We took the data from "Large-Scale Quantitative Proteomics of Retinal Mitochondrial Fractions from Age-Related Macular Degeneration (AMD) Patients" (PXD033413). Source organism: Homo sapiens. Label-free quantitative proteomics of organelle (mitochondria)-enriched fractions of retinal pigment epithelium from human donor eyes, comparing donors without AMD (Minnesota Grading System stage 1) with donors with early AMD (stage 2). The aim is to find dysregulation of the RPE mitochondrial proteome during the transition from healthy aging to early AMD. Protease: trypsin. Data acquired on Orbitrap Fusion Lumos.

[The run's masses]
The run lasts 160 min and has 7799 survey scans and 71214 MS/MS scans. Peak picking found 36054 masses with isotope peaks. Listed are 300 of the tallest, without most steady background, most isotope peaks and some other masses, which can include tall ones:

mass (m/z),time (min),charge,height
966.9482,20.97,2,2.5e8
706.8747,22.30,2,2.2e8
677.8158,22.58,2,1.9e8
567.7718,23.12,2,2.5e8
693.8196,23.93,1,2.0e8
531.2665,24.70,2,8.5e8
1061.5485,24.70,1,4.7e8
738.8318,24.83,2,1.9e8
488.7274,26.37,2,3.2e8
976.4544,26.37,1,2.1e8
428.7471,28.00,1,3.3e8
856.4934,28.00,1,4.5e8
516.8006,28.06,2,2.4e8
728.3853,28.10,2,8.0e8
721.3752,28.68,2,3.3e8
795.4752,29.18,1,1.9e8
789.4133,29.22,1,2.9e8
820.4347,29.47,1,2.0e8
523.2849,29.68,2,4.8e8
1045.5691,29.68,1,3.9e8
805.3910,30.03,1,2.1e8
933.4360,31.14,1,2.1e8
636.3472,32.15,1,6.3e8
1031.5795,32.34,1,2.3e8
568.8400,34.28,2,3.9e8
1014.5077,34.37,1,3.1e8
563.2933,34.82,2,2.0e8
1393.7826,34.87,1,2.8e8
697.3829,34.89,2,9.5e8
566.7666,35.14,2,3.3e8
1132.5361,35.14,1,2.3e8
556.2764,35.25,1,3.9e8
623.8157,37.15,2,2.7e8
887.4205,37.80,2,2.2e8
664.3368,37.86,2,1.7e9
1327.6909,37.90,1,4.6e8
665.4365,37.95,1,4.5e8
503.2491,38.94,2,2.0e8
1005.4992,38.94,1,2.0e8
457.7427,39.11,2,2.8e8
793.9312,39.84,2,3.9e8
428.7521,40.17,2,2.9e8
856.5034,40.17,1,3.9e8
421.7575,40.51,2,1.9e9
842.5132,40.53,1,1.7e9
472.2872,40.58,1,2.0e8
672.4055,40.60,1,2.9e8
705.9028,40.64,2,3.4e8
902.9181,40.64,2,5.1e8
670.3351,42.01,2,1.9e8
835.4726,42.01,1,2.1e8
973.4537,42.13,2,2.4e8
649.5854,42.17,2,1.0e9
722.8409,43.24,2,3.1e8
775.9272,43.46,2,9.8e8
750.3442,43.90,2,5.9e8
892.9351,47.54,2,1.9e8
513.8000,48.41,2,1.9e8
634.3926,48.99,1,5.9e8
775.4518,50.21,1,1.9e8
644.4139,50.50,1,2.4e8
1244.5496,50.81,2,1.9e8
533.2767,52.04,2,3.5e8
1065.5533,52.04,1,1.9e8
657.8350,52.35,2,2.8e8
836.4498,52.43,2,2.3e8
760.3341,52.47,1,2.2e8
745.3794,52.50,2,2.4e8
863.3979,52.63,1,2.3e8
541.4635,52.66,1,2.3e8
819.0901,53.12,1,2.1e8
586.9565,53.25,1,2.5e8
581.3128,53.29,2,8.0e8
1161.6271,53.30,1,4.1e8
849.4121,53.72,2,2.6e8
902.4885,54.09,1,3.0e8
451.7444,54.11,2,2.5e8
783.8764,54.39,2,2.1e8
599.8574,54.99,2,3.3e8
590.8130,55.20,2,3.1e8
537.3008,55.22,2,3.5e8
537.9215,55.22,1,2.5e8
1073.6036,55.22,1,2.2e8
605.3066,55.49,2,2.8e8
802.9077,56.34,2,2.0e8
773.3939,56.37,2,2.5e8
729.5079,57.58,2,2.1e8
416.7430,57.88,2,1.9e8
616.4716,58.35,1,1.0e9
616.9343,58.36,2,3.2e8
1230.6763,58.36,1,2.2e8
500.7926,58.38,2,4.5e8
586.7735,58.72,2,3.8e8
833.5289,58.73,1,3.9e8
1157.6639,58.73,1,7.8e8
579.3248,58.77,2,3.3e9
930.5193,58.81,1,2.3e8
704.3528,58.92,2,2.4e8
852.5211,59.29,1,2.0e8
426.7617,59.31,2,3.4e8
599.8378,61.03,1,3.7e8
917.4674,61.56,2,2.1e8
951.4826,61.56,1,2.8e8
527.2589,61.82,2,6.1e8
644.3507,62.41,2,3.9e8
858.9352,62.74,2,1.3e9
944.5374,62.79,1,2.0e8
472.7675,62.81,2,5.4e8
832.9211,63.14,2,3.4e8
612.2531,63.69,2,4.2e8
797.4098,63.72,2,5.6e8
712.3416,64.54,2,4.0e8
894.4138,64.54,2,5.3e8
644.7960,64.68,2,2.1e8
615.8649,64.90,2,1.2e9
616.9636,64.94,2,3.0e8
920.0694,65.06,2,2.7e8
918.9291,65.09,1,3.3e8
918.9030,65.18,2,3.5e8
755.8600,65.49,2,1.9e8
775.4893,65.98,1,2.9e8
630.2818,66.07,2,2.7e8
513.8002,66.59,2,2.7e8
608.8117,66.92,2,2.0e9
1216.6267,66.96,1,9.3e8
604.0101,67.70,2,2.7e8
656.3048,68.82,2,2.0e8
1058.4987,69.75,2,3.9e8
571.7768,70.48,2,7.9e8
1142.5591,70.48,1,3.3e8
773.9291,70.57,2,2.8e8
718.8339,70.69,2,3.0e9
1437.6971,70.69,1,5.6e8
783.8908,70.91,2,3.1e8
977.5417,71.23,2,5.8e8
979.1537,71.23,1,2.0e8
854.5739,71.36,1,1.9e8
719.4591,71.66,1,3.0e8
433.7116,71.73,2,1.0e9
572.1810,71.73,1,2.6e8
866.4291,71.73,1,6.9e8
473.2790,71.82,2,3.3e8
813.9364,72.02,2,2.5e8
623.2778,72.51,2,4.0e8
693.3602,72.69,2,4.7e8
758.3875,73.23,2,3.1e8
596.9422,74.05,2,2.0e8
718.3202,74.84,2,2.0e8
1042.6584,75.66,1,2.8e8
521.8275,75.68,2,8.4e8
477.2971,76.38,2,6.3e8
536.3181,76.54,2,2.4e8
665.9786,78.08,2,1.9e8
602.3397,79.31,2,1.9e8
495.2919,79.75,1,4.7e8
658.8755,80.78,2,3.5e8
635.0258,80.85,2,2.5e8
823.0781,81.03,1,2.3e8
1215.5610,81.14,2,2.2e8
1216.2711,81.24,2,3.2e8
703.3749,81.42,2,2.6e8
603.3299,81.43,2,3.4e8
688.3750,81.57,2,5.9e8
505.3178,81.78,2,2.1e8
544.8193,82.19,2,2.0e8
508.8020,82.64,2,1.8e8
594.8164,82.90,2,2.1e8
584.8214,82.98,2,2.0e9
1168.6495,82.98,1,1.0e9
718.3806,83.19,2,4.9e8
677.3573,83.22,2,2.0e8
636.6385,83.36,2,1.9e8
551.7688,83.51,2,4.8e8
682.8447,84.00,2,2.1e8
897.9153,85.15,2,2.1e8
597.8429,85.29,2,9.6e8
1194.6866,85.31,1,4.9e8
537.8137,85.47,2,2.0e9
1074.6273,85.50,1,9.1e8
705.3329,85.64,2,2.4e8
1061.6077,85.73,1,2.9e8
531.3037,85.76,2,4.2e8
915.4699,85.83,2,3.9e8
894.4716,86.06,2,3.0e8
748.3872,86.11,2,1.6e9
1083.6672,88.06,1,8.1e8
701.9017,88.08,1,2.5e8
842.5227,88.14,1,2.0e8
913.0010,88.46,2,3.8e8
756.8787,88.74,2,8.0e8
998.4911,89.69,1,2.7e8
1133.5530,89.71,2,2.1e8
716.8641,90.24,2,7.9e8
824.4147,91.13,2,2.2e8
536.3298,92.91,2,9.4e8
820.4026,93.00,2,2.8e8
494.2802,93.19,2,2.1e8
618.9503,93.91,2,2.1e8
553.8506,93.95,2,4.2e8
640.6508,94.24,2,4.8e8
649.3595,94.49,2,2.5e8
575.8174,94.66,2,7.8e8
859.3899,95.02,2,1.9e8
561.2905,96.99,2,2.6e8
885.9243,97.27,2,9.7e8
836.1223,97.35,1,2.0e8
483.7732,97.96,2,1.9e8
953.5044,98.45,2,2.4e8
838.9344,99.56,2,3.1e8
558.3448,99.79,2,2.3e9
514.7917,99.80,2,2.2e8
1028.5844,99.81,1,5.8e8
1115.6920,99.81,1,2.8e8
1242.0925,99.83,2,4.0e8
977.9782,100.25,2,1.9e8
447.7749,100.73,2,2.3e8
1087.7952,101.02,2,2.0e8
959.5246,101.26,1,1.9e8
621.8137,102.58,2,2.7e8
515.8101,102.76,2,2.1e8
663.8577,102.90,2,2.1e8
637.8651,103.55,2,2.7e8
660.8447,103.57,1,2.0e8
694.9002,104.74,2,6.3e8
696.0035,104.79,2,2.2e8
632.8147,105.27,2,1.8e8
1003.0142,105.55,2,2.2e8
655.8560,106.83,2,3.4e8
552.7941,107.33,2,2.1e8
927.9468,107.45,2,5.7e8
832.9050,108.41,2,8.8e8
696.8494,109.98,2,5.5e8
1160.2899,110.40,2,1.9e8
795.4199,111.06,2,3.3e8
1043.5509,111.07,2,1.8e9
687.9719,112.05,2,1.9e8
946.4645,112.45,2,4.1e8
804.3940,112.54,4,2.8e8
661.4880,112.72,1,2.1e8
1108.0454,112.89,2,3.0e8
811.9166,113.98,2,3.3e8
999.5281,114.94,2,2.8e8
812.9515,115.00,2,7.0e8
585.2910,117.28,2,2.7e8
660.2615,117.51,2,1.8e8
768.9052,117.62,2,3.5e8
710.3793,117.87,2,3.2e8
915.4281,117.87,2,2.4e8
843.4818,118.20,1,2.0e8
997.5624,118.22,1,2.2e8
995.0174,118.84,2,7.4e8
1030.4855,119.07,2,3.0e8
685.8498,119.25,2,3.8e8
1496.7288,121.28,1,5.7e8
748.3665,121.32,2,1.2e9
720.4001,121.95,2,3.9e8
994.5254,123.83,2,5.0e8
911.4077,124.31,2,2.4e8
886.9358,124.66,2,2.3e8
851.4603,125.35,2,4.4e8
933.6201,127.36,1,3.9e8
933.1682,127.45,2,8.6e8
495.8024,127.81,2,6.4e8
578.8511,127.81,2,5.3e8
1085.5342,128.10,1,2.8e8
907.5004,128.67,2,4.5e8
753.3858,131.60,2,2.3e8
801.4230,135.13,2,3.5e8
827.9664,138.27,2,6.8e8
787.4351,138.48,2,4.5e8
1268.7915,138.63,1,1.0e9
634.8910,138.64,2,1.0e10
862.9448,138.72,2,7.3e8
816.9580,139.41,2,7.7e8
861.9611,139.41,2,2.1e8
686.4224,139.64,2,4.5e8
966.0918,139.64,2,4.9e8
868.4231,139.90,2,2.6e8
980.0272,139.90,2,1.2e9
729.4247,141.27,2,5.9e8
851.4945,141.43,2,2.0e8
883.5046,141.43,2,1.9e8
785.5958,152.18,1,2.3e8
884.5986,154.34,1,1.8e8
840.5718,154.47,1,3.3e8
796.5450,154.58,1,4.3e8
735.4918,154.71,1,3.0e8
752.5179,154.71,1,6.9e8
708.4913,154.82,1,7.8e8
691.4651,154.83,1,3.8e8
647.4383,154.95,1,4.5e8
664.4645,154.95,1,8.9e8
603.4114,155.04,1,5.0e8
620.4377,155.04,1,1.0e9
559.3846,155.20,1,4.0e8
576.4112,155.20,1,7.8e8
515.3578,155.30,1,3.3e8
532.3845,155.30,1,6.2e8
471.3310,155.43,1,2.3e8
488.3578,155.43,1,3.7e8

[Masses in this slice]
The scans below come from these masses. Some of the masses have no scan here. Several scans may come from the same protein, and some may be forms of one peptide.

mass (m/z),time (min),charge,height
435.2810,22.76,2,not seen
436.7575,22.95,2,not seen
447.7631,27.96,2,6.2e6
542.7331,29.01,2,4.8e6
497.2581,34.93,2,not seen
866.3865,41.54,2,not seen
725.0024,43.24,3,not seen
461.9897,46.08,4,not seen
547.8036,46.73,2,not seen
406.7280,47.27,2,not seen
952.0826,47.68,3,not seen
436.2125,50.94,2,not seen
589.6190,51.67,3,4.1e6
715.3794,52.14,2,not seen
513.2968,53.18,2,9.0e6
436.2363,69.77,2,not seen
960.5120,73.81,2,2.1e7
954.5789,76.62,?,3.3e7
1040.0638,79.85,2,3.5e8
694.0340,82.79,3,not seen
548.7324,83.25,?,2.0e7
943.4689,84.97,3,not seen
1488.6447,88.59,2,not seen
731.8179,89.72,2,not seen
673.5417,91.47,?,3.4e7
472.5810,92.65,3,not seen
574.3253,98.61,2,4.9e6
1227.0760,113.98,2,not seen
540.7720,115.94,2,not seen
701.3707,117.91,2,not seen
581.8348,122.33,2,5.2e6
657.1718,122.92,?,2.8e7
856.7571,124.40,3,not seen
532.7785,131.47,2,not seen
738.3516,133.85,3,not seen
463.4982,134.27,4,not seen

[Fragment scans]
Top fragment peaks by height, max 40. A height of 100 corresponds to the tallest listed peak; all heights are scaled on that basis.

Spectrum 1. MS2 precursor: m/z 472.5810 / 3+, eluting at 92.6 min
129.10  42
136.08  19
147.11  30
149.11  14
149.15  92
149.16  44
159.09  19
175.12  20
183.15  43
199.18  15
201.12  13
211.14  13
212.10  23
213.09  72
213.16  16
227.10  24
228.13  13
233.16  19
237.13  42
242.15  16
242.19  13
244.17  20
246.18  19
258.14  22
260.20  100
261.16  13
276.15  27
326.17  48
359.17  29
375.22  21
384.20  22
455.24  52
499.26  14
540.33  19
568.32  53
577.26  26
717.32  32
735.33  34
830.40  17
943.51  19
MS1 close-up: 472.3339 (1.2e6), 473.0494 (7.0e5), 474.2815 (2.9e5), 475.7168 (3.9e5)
Explained peaks: 129.10: y1-H2O, 147.11: y1, 159.09: imm. W, 237.13: b2, 258.14: y2-H2O, 276.15: y2, 384.20: b3, 455.24: b4, 540.33: a5, 568.32: b5, 577.26: y4, 717.32: y6-H2O, 735.33: y6, 830.40: y7-H2O
Match: VHFALLGTWDEK (99%)

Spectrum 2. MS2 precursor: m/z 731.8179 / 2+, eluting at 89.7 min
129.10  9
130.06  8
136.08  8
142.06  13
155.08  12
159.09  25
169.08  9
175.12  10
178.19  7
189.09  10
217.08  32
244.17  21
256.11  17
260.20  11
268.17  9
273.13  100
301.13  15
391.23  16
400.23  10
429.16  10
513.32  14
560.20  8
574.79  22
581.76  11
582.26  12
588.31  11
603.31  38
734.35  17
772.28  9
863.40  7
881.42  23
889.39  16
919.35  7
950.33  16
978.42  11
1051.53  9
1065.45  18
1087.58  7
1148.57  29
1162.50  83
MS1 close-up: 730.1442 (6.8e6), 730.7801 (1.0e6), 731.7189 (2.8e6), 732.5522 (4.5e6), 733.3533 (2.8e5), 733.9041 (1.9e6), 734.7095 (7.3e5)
Explained peaks: 129.10: y1-H2O, 159.09: imm. W, 244.17: y2, 273.13: a2, 301.13: b2, 391.23: y3, 429.16: internal-PSDE, 560.20: internal-PSDEM, 581.76: y10^2, 582.26: y10^2 isotope, 603.31: y5, 734.35: y6, 863.40: y7, 978.42: y8, 1065.45: y9, 1162.50: y10
Match: NWPSDEMPDFPK (99%)

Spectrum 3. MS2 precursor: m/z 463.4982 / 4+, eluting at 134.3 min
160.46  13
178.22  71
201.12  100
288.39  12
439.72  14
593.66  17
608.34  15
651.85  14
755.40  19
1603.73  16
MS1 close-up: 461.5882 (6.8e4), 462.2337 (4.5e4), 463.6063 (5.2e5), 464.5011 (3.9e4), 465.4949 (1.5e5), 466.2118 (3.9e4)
Explained peaks: no assignments
Match: no reliable match

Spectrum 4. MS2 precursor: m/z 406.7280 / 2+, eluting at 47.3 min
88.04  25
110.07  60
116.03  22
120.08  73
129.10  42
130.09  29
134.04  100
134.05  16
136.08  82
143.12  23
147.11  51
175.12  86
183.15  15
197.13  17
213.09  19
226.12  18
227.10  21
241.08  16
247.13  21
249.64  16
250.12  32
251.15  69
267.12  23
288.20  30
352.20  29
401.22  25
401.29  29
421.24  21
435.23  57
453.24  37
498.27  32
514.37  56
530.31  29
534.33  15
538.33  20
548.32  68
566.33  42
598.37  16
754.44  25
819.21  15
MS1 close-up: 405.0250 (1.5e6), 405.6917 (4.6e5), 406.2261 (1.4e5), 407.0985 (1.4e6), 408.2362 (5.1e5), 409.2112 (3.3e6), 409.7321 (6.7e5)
Explained peaks: 88.04: imm. D, 110.07: imm. H, 116.03: y1-H2O, 134.04: y1, 247.13: y2, 251.15: b2, 352.20: b3, 435.23: b4-H2O, 453.24: b4, 548.32: b5-H2O, 566.33: b5
Match: LHTTLLD (98%)

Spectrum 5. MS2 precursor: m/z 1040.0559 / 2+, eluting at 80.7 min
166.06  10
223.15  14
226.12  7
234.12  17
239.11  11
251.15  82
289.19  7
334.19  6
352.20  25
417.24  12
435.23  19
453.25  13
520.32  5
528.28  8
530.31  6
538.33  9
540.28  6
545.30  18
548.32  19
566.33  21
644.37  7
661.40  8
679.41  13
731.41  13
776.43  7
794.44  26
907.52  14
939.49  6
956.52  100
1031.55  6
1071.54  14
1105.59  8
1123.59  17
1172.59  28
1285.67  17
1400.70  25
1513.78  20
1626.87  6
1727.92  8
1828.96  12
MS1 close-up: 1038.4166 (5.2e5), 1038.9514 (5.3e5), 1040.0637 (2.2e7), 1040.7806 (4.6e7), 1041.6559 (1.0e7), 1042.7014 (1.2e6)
Against scan 4, this peptide measures about 1266.66 Da heavier. Shared peaks include that scan's b2, b3, b4 and b5. Moved by the same mass: that scan's y1 to 1400.70 (y13 here), y2 to 1513.78 (y14 here).
Explained peaks: 223.15: a2, 226.12: internal-PQ, 239.11: internal-HT, 251.15: b2, 289.19: y3, 334.19: b3-H2O, 352.20: b3, 417.24: y4, 435.23: b4-H2O, 453.25: b4, 528.28: y5-NH3, 538.33: a5, 540.28: internal-PQSVQ, 545.30: y5, 548.32: b5-H2O, 566.33: b5, 644.37: y6, 661.40: b6-H2O, 679.41: b6, 731.41: y7, 776.43: b7-H2O, 794.44: b7, 907.52: b8, 939.49: y9-NH3, 956.52: y9, 1031.55: prec-NH3^2, 1071.54: y10, 1105.59: b10-H2O, 1123.59: b10, 1172.59: y11, 1285.67: y12, 1400.70: y13, 1513.78: y14, 1626.87: y15, 1727.92: y16, 1828.96: y17
Match: LHTTLLDITDPQSVQQAAK (99%)

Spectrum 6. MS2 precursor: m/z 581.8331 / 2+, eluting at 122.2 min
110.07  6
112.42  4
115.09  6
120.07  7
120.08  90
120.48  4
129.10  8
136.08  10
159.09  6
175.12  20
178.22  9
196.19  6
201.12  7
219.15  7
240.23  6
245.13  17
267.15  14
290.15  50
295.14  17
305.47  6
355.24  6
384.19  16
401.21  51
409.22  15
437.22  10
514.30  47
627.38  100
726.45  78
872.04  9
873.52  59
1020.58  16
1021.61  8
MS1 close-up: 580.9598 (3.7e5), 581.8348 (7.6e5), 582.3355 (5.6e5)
Explained peaks: 115.09: a2, 120.08: imm. F, 175.12: y1, 267.15: internal-FF-CO, 290.15: b3, 295.14: internal-FF, 384.19: y3-NH3, 401.21: y3, 409.22: a4, 437.22: b4, 514.30: y4, 627.38: y5, 726.45: y6, 873.52: y7, 1020.58: y8
Match: AAFFVLLPER (99%)

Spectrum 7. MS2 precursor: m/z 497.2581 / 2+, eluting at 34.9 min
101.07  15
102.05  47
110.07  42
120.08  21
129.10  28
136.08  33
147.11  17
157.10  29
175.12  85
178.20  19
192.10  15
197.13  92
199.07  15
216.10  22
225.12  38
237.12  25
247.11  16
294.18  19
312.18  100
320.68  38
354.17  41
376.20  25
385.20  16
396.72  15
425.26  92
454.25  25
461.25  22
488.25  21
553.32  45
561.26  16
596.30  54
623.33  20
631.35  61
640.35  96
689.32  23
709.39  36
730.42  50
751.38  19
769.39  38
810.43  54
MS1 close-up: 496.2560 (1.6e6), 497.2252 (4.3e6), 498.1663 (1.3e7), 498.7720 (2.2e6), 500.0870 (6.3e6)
Explained peaks: 101.07: imm. Q, 102.05: imm. E, 110.07: imm. H, 175.12: y1, 197.13: a2, 216.10: internal-SQ, 225.12: b2, 312.18: y2, 320.68: y5^2, 354.17: b3, 376.20: y6-H2O^2, 385.20: y6^2, 425.26: y3, 488.25: prec-H2O^2, 553.32: y4, 623.33: y5-NH3, 640.35: y5, 751.38: y6-H2O, 769.39: y6
Match: (-17.03)-QLESQLHR (99%)

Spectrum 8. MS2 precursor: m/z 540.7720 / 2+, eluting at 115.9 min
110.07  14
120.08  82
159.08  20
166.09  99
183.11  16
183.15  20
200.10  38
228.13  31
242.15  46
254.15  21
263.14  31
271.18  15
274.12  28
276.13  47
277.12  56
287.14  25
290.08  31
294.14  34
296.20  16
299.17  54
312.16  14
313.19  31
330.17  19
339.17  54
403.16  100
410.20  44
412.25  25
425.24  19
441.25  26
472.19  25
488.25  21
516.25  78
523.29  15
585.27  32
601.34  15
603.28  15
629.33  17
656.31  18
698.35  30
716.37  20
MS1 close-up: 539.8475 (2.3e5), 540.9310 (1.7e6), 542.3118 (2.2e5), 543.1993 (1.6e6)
Explained peaks: 120.08: imm. F, 159.08: internal-SA, 166.09: y1, 200.10: internal-AQ, 274.12: b2, 276.13: y2-H2O, 277.12: y2-NH3, 287.14: internal-SAQ, 290.08: internal-C(+57.02)E, 294.14: y2, 403.16: b3, 488.25: a4, 516.25: b4, 601.34: a5, 629.33: b5, 698.35: b6-H2O, 716.37: b6
Match: LC(+57.02)ELLSAQF (99%)

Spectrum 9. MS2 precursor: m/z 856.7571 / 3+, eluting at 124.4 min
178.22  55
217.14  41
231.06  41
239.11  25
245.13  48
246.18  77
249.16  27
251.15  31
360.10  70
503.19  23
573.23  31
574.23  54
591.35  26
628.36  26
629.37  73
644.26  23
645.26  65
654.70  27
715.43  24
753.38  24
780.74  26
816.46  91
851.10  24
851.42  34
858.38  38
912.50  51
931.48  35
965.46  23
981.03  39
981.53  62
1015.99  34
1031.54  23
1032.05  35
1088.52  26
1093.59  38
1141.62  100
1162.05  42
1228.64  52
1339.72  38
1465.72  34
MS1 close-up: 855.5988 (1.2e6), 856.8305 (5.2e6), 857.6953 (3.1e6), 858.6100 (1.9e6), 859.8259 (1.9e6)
Explained peaks: 231.06: b2, 246.18: y2, 360.10: b3, 753.38: y6, 912.50: y15^2, 965.46: y8, 981.03: y16^2, 981.53: y16^2 isotope, 1015.99: b17^2, 1031.54: y17^2, 1032.05: y17^2 isotope, 1088.52: b18-H2O^2, 1162.05: b19^2
Match: DDEFTHLYTLIVRPDNTYEVK (99%)

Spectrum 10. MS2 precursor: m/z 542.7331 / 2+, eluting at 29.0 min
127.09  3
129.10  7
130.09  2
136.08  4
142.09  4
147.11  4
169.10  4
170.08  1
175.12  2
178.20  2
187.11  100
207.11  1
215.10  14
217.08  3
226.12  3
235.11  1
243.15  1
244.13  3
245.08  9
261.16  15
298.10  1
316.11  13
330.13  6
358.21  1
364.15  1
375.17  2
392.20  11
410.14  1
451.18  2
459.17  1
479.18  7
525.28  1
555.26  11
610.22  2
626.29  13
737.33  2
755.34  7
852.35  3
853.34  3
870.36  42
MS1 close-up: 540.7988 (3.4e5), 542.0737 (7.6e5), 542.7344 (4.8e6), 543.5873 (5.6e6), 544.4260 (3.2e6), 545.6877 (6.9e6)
Explained peaks: 129.10: y1-H2O, 130.09: y1-NH3, 136.08: imm. Y, 147.11: y1, 187.11: a2, 207.11: internal-AY-CO, 215.10: b2, 217.08: internal-DE-CO, 235.11: internal-AY, 243.15: y2-H2O, 244.13: y2-NH3, 245.08: internal-DE, 261.16: y2, 298.10: internal-DEA-H2O, 316.11: internal-DEA, 330.13: b3, 364.15: internal-EAY, 375.17: y3-NH3, 392.20: y3, 459.17: b4, 479.18: internal-DEAY, 555.26: y4, 626.29: y5, 737.33: y6-H2O, 755.34: y6, 852.35: y7-H2O, 853.34: y7-NH3, 870.36: y7
Match: DVDEAYMNK (99%)

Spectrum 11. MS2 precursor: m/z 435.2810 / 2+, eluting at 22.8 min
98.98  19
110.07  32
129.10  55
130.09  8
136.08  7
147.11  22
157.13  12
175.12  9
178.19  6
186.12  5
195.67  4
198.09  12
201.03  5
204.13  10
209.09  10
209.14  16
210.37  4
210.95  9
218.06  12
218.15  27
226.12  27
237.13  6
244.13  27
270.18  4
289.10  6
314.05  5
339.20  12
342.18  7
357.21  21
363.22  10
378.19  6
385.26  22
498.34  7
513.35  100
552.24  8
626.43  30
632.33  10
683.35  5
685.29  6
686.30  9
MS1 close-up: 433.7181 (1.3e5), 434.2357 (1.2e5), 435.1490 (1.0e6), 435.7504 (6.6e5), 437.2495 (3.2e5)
Explained peaks: 129.10: y1-H2O, 130.09: y1-NH3, 147.11: y1, 226.12: b2-H2O, 244.13: b2, 339.20: b3-H2O, 357.21: b3, 513.35: y4, 626.43: y5
Match: DKIPIRK (85%); alternatively another sequence or form (15%)

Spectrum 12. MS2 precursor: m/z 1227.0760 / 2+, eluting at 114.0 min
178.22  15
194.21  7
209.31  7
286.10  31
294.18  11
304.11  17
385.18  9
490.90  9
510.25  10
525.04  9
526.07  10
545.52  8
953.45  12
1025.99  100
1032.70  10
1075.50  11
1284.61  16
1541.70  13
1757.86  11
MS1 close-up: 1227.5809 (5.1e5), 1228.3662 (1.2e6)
Explained peaks: 286.10: b3-H2O, 294.18: internal-VPP, 304.11: b3, 385.18: b4-H2O, 510.25: internal-PPVTD, 1025.99: y17^2, 1284.61: y10, 1541.70: y12
Match: SESVPPVTDWAWYKITDSEDK (60%); alternatively another sequence or form (40%)

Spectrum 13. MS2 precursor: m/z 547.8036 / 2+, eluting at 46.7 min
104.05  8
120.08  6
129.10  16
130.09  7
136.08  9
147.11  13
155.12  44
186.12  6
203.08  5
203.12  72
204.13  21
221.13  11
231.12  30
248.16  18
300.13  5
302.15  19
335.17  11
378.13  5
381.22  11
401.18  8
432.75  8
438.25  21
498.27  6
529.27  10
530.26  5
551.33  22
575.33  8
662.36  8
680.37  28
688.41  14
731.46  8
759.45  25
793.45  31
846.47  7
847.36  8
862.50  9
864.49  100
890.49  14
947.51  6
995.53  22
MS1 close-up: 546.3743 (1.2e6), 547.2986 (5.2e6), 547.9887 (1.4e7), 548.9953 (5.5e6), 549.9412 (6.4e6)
Explained peaks: 104.05: imm. M, 129.10: y1-H2O, 130.09: y1-NH3, 147.11: y1, 203.08: internal-MA, 203.12: a2, 231.12: b2, 302.15: b3, 381.22: y3, 432.75: y8^2, 438.25: y4, 498.27: y9^2, 551.33: y5, 662.36: y6-H2O, 680.37: y6, 793.45: y7, 846.47: y8-H2O, 864.49: y8, 995.53: y9
Match: VMALELGPHK (99%)

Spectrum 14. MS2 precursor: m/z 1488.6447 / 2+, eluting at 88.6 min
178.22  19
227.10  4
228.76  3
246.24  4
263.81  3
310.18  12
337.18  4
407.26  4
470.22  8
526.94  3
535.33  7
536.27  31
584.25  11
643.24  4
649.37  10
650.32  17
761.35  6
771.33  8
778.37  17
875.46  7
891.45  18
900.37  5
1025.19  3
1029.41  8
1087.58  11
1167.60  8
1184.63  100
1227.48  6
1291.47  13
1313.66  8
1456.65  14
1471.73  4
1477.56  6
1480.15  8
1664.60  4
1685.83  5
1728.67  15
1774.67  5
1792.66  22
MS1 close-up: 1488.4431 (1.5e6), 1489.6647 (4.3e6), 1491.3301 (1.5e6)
Explained peaks: 227.10: internal-PE, 310.18: y2, 337.18: b3-H2O, 407.26: internal-PPVI, 470.22: b4, 536.27: y4, 649.37: internal-PPVIQN, 650.32: y5, 761.35: y6-NH3, 771.33: b6, 778.37: y6, 891.45: y7, 900.37: b7, 1029.41: b8, 1087.58: y9, 1167.60: y10-NH3, 1184.63: y10, 1227.48: b10-CH4SO, 1291.47: b10, 1313.66: y11, 1456.65: prec-CH4SO^2, 1480.15: prec-NH3^2, 1685.83: y14, 1728.67: b14-CH4SO, 1774.67: b14-H2O, 1792.66: b14
Match: KPEDWDEEM(+15.99)DGEWEPPVIQNPEYK (99%)

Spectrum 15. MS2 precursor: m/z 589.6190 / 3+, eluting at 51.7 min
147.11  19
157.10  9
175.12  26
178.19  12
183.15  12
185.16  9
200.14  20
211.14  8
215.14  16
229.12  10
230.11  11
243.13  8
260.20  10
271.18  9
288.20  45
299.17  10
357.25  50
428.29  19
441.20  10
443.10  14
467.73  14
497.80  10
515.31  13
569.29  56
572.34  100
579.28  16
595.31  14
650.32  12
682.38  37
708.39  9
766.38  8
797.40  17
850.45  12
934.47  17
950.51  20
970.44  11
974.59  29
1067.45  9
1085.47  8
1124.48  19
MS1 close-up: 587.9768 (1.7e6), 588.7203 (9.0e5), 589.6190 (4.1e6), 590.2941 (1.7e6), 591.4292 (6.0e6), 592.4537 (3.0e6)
Explained peaks: 147.11: y1, 183.15: internal-PL-CO, 211.14: internal-PL, 229.12: internal-LD, 260.20: y2, 357.25: y3, 428.29: y4, 441.20: internal-PEDV, 443.10: internal-DDD(-18.01)D, 569.29: b5, 572.34: y6, 682.38: b6, 797.40: b7, 970.44: y10, 1067.45: y11-H2O, 1085.47: y11, 1124.48: b10
Match: KPEDVLDDD(-18.01)DAGSAPLK (30%); alternatively KPEDVLDDDD(-18.01)AGSAPLK (30%); alternatively KPEDVLDD(-18.01)DDAGSAPLK (30%)
The doubt is over which residue is modified.

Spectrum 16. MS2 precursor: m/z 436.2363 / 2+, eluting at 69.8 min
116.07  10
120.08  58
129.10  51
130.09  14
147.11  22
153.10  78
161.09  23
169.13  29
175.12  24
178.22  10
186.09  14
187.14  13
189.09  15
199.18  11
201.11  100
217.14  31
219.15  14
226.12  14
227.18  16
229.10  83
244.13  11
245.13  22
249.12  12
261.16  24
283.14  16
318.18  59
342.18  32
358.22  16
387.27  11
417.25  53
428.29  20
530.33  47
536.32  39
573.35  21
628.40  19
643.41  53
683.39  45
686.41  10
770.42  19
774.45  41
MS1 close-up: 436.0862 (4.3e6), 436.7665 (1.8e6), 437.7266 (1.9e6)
Explained peaks: 120.08: imm. F, 161.09: a2, 175.12: y1, 189.09: b2, 536.32: y4, 683.39: y5, 770.42: y6
Match: TSFTFLR (98%)

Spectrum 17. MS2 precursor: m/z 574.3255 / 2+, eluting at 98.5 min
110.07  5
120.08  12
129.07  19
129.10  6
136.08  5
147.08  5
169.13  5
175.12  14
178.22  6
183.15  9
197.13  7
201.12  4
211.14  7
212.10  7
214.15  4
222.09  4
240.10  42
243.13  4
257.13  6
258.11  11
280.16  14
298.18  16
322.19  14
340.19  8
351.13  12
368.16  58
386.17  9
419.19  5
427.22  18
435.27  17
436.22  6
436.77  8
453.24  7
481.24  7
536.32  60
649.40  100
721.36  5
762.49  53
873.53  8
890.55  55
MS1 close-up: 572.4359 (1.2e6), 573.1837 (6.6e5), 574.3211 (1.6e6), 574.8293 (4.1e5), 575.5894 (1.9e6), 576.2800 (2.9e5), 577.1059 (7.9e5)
Explained peaks: 120.08: imm. F, 175.12: y1, 240.10: b2-H2O, 257.13: internal-QQ, 258.11: b2, 322.19: y2, 368.16: b3-H2O, 386.17: b3, 435.27: y3, 436.77: y7-H2O^2, 481.24: b4-H2O, 536.32: y4, 649.40: y5, 762.49: y6, 873.53: y7-NH3, 890.55: y7
Match: EQQILTLFR (99%)

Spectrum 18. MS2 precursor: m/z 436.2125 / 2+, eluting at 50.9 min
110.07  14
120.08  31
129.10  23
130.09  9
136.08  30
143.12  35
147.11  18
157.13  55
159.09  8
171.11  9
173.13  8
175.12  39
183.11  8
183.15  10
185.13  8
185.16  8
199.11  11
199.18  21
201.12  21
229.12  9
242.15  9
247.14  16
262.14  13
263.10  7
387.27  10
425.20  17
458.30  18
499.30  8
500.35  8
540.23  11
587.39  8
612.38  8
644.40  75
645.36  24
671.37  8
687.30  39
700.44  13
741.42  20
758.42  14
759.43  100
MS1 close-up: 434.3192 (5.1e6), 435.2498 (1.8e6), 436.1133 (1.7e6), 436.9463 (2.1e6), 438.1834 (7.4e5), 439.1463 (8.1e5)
Explained peaks: 120.08: imm. F, 129.10: y1-H2O, 130.09: y1-NH3, 136.08: imm. Y, 147.11: y1, 157.13: a2, 185.13: b2, 262.14: y2, 425.20: y3, 540.23: y4, 687.30: y5
Match: ALFDYDK (99%)

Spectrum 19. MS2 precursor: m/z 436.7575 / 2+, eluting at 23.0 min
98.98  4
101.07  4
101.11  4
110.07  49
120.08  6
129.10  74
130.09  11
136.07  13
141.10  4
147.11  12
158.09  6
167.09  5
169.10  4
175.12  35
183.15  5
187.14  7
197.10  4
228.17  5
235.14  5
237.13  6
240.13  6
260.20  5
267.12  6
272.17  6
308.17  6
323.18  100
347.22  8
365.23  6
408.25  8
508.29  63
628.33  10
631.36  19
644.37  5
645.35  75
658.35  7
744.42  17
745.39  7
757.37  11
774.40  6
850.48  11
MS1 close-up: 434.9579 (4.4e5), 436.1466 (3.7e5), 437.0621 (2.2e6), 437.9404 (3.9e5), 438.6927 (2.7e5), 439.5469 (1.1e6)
Explained peaks: 101.11: a1, 110.07: imm. H, 136.07: imm. Y, 158.09: y1-NH3, 175.12: y1, 228.17: b2, 237.13: internal-VH, 308.17: internal-HGL, 323.18: y5^2, 347.22: b3-H2O, 365.23: b3, 508.29: y4, 628.33: y5-NH3, 645.35: y5, 744.42: y6
Match: KVHGLYR (98%)

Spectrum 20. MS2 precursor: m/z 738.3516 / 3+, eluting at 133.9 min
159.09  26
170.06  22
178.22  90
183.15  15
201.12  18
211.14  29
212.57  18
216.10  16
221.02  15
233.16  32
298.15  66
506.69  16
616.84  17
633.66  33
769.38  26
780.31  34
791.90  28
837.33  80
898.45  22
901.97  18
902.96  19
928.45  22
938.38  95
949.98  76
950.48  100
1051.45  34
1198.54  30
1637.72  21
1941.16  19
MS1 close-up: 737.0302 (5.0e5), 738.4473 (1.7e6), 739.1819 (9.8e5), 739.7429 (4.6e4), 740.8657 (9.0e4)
Explained peaks: 216.10: b2, 769.38: b8, 780.31: y7, 837.33: y8, 898.45: b9-H2O, 938.38: y9, 1051.45: y10, 1198.54: y11
Match: QSLPASNAFVFITGC(+57.02)D(-18.01)SGFGR (25%); alternatively QSLPASNAFVFITGC(+57.02)DS(-18.01)GFGR (10%); alternatively another sequence or form (65%)
The doubt is over which residue is modified.

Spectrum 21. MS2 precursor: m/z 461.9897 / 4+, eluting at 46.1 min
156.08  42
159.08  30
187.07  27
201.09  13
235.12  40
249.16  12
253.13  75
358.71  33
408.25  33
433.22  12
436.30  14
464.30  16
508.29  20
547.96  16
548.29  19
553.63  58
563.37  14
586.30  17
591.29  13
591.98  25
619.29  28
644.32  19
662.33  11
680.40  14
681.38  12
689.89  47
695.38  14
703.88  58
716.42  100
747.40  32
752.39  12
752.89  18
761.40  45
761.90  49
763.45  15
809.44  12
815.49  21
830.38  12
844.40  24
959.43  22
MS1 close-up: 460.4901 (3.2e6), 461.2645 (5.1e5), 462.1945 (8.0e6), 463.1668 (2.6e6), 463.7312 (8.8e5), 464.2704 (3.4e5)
Explained peaks: no assignments
Match: no confident match

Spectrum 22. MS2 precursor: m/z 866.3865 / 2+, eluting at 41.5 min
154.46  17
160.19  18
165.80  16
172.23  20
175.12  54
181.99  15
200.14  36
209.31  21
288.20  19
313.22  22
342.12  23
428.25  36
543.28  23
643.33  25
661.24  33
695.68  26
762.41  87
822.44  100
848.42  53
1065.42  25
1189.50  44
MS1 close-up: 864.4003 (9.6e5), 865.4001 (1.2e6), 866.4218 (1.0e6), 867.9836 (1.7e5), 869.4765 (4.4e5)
Explained peaks: 200.14: b2, 313.22: b3, 428.25: b4, 543.28: b5, 661.24: y5, 1189.50: y10
Match: AKIDDPTDSKPEDWD (90%)

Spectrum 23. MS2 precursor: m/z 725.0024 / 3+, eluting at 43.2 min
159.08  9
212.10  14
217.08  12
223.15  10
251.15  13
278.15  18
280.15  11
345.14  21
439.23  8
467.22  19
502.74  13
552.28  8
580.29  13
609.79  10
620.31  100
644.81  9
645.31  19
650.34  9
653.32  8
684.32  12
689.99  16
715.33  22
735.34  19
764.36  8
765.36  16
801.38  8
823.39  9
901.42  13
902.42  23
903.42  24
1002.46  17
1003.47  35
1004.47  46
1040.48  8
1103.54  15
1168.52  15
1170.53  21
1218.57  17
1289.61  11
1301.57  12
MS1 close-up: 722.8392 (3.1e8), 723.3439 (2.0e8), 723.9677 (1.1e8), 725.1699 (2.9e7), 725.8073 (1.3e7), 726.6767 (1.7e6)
Explained peaks: 217.08: b2, 439.23: a4, 467.22: b4, 620.31: y5, 684.32: b11^2, 735.34: y6, 823.39: b7
Match: SELHIENLNM(+57.02)EADPGQYR (35%); alternatively SELHIENLNME(+57.02)ADPGQYR (5%); alternatively another sequence or form (60%)
The doubt is over which residue is modified.

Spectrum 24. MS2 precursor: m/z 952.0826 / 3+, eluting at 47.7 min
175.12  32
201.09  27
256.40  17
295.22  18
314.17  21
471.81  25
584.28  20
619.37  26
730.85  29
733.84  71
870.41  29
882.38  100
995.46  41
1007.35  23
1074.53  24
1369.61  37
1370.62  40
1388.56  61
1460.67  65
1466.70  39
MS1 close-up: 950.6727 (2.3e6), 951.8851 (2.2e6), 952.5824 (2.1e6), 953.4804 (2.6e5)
Explained peaks: 175.12: y1, 733.84: y12^2, 882.38: y7, 995.46: y8, 1369.61: y11, 1370.62: y11 isotope, 1388.56: b12, 1466.70: y12
Match: KPSAPHGYTC(+57.02)EC(+57.02)PPNYLGPYC(+57.02)ETR (60%); alternatively another sequence or form (40%)

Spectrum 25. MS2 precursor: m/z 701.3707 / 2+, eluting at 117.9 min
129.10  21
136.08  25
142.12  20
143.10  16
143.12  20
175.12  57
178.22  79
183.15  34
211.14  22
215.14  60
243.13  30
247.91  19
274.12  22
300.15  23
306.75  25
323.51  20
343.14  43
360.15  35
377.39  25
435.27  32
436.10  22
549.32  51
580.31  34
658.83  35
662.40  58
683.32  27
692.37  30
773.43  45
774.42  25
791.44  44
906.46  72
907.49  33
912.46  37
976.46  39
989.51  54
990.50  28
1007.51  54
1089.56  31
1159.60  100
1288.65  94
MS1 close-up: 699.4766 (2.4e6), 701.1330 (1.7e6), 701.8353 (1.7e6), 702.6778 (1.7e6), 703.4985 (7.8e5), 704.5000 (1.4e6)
Explained peaks: 175.12: y1, 215.14: a2, 243.13: b2, 300.15: b3, 435.27: y3, 549.32: y4, 580.31: y10^2, 662.40: y5, 692.37: prec-H2O^2, 773.43: y6-H2O, 774.42: y6-NH3, 791.44: y6, 906.46: y7, 989.51: y8, 1159.60: y10, 1288.65: y11
Match: LEGLT(-18.01)DEINFLR (85%); alternatively another sequence or form (15%)

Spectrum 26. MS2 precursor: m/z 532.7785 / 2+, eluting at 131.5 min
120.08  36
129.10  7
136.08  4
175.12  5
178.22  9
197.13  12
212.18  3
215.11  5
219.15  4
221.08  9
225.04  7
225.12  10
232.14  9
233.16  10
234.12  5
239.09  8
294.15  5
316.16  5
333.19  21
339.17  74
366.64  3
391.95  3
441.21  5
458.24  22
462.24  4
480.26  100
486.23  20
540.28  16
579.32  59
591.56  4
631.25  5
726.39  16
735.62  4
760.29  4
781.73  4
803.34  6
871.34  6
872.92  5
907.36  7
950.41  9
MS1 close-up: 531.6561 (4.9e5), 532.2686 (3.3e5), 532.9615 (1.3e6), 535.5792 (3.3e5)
Explained peaks: 120.08: imm. F, 175.12: y1, 197.13: a2, 215.11: y2-NH3, 225.12: b2, 232.14: y2, 316.16: y3-NH3, 333.19: y3, 339.17: b3, 458.24: a4, 480.26: y4, 486.23: b4, 579.32: y5, 726.39: y6
Match: (-17.03)-QLNFVFTGR (99%)

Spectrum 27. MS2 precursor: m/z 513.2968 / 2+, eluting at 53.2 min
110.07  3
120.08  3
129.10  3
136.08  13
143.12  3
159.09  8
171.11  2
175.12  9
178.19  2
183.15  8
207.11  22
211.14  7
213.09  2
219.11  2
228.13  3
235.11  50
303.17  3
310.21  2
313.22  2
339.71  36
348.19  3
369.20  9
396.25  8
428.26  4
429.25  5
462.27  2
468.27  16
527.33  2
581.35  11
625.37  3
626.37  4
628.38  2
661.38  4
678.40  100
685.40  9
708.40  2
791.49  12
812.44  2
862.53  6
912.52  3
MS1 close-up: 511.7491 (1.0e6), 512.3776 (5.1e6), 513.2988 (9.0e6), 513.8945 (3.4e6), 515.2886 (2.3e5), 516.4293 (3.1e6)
Explained peaks: 110.07: imm. H, 136.08: imm. Y, 175.12: y1, 183.15: internal-LP-CO, 207.11: a2, 211.14: internal-LP, 235.11: b2, 310.21: internal-PLV, 339.71: y6^2, 348.19: b3, 369.20: y3, 396.25: y7^2, 468.27: y4, 581.35: y5, 661.38: y6-NH3, 678.40: y6, 791.49: y7, 862.53: y8
Match: YALPLVGHR (99%)

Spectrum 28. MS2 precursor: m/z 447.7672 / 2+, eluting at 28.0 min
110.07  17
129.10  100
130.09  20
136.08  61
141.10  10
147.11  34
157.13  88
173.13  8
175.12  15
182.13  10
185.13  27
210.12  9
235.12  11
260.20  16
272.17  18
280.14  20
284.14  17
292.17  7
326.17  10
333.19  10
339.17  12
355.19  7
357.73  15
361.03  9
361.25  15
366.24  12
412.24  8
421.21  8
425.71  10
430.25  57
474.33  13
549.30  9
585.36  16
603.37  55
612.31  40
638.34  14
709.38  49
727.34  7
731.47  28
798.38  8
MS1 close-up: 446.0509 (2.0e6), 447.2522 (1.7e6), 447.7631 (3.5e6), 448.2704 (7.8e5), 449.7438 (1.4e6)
Explained peaks: 129.10: y1-H2O, 130.09: y1-NH3, 136.08: imm. Y, 147.11: y1, 260.20: y2, 292.17: b2, 357.73: y6-NH3^2, 361.25: y3, 366.24: y6^2, 421.21: b3, 474.33: y4, 585.36: y5-H2O, 603.37: y5, 731.47: y6
Match: YKEITLK (99%)

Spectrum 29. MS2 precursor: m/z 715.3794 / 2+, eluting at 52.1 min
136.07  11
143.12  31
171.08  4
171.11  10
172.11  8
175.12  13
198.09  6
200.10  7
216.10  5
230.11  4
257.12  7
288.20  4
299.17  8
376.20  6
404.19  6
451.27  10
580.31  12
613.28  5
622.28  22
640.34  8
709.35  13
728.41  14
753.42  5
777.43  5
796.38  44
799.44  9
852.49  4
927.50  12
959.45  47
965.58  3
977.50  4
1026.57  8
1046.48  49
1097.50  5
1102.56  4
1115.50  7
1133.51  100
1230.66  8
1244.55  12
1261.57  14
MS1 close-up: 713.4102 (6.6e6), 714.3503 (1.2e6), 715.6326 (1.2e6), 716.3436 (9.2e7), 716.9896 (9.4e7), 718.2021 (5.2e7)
Explained peaks: 172.11: a3, 175.12: y1, 200.10: b3, 257.12: b4, 376.20: a5, 404.19: b5, 728.41: y6, 799.44: y7, 927.50: y8, 1026.57: y9, 1230.66: y11
Match: GAAGFVQAPLSQQR (99%)

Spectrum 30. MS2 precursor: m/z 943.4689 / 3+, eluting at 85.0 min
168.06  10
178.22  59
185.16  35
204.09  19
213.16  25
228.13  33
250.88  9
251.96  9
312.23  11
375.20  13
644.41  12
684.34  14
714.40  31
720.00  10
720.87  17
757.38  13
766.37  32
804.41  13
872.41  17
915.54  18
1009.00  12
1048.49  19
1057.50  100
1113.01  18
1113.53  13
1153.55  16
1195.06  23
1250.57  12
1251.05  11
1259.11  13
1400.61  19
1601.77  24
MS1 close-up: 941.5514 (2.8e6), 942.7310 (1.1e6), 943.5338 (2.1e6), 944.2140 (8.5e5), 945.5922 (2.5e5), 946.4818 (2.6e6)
Explained peaks: 185.16: a2, 213.16: b2, 228.13: internal-VQ, 312.23: b3, 375.20: internal-VQF, 714.40: y6, 766.37: y13^2, 872.41: y15^2, 1048.49: y19-H2O^2, 1057.50: y19^2, 1113.01: y20-NH3^2, 1195.06: y21^2, 1250.57: y22-NH3^2
Match: VIVQFQPSSVPDEWGTTQDGQTRPR (90%)

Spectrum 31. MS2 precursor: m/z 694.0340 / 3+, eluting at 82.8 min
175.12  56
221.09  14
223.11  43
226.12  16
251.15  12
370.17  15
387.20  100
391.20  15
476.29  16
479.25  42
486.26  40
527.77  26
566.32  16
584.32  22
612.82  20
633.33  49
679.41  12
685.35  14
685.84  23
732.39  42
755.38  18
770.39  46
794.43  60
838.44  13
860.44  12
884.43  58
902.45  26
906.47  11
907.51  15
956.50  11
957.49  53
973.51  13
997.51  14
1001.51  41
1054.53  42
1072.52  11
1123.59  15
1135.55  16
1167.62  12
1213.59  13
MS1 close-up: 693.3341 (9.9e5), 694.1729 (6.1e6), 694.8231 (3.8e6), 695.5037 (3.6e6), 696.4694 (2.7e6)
Relative to scan 5, this peptide measures about 0.98 Da heavier. The peaks in common include that scan's b2, b5, b6, b7, b8 and b10. Moved by the same mass: scan 5's y7 to 732.39, y9 to 957.49, y10 to 1072.52.
Explained peaks: 251.15: b2, 479.25: y9^2, 566.32: b5, 679.41: b6, 732.39: y7, 794.43: b7, 860.44: y8, 906.47: y17-H2O^2, 907.51: b8, 957.49: y9, 1072.52: y10, 1123.59: b10
Match: LHTTLLDITDPQSVQ(+0.98)QAAK (55%); alternatively LHTTLLDITDPQSVQQ(+0.98)AAK (40%)
The doubt is over which residue is modified.

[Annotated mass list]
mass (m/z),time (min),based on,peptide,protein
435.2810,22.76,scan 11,DKIPIRK,IGF1R
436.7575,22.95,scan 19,KVHGLYR,SCAMP1
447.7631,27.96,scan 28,YKEITLK,ATP8A1
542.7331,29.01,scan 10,DVDEAYMNK,KRT8 (or a close relative)
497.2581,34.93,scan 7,(-17.03)-QLESQLHR,UTRN (or a close relative)
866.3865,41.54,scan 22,AKIDDPTDSKPEDWD,CALR
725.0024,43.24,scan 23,SELHIENLNM(+57.02)EADPGQYR (only a guess),"BSG, if the peptide is right"
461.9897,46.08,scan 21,unassigned,-
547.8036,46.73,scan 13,VMALELGPHK,DCXR
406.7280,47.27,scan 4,LHTTLLD,RDH5
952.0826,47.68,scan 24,KPSAPHGYTC(+57.02)EC(+57.02)PPNYLGPYC(+57.02)ETR (uncertain),"CELSR2, if the peptide is right"
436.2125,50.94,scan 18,ALFDYDK,DLG1 (or a close relative)
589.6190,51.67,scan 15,KPEDVLDDD(-18.01)DAGSAPLK (site uncertain),BSG
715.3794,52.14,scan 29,GAAGFVQAPLSQQR,BSG
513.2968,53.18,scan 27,YALPLVGHR,PDIA4
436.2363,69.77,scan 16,TSFTFLR,PDK2
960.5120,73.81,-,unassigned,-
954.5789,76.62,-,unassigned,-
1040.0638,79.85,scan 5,LHTTLLDITDPQSVQQAAK,RDH5
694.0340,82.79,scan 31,LHTTLLDITDPQSVQ(+0.98)QAAK (site uncertain),RDH5
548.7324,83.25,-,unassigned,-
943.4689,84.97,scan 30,VIVQFQPSSVPDEWGTTQDGQTRPR,SEC23IP
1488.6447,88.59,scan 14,KPEDWDEEM(+15.99)DGEWEPPVIQNPEYK,CALR
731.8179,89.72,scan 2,NWPSDEMPDFPK,ARHGAP1
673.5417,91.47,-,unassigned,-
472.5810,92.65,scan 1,VHFALLGTWDEK,OSBP
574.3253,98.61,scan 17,EQQILTLFR,LACTB2
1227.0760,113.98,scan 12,SESVPPVTDWAWYKITDSEDK (uncertain),"BSG, if the peptide is right"
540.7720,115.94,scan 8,LC(+57.02)ELLSAQF,AP2A2
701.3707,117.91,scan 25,LEGLT(-18.01)DEINFLR,KRT8 (or a close relative)
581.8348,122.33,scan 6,AAFFVLLPER,BOK
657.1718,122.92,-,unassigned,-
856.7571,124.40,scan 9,DDEFTHLYTLIVRPDNTYEVK,CALR
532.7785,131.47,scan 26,(-17.03)-QLNFVFTGR,ATP8A1
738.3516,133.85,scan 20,QSLPASNAFVFITGC(+57.02)D(-18.01)SGFGR (only a guess),"RDH5, if the peptide is right"
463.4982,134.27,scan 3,unassigned,-

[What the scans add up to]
- Scans 4, 5 and 31: 2 peptides of Retinol dehydrogenase 5 (RDH5, Q92781). These scans cover residues 76-94 of its 318 residues. Scan 20 may belong here too.
- Scans 9, 14 and 22: 3 peptides of Calreticulin (CALR, P27797). These scans cover residues 165-185, 223-237 and 249-272 of its 417 residues.
- Scans 10 and 25: 2 peptides of Keratin, type II cytoskeletal 8 (KRT8, P05787). These scans cover residues 199-207 and 214-225 of its 483 residues.
- Scans 15 and 29: 2 peptides of Basigin (BSG, P35613). These scans cover residues 21-34 and 350-366 of its 385 residues. Scans 12 and 23 may belong here too.
- Scans 26 and 28: 2 peptides of Phospholipid-transporting ATPase IA (ATP8A1, Q9Y2Q0). These scans cover residues 517-525 and 588-594 of its 1164 residues.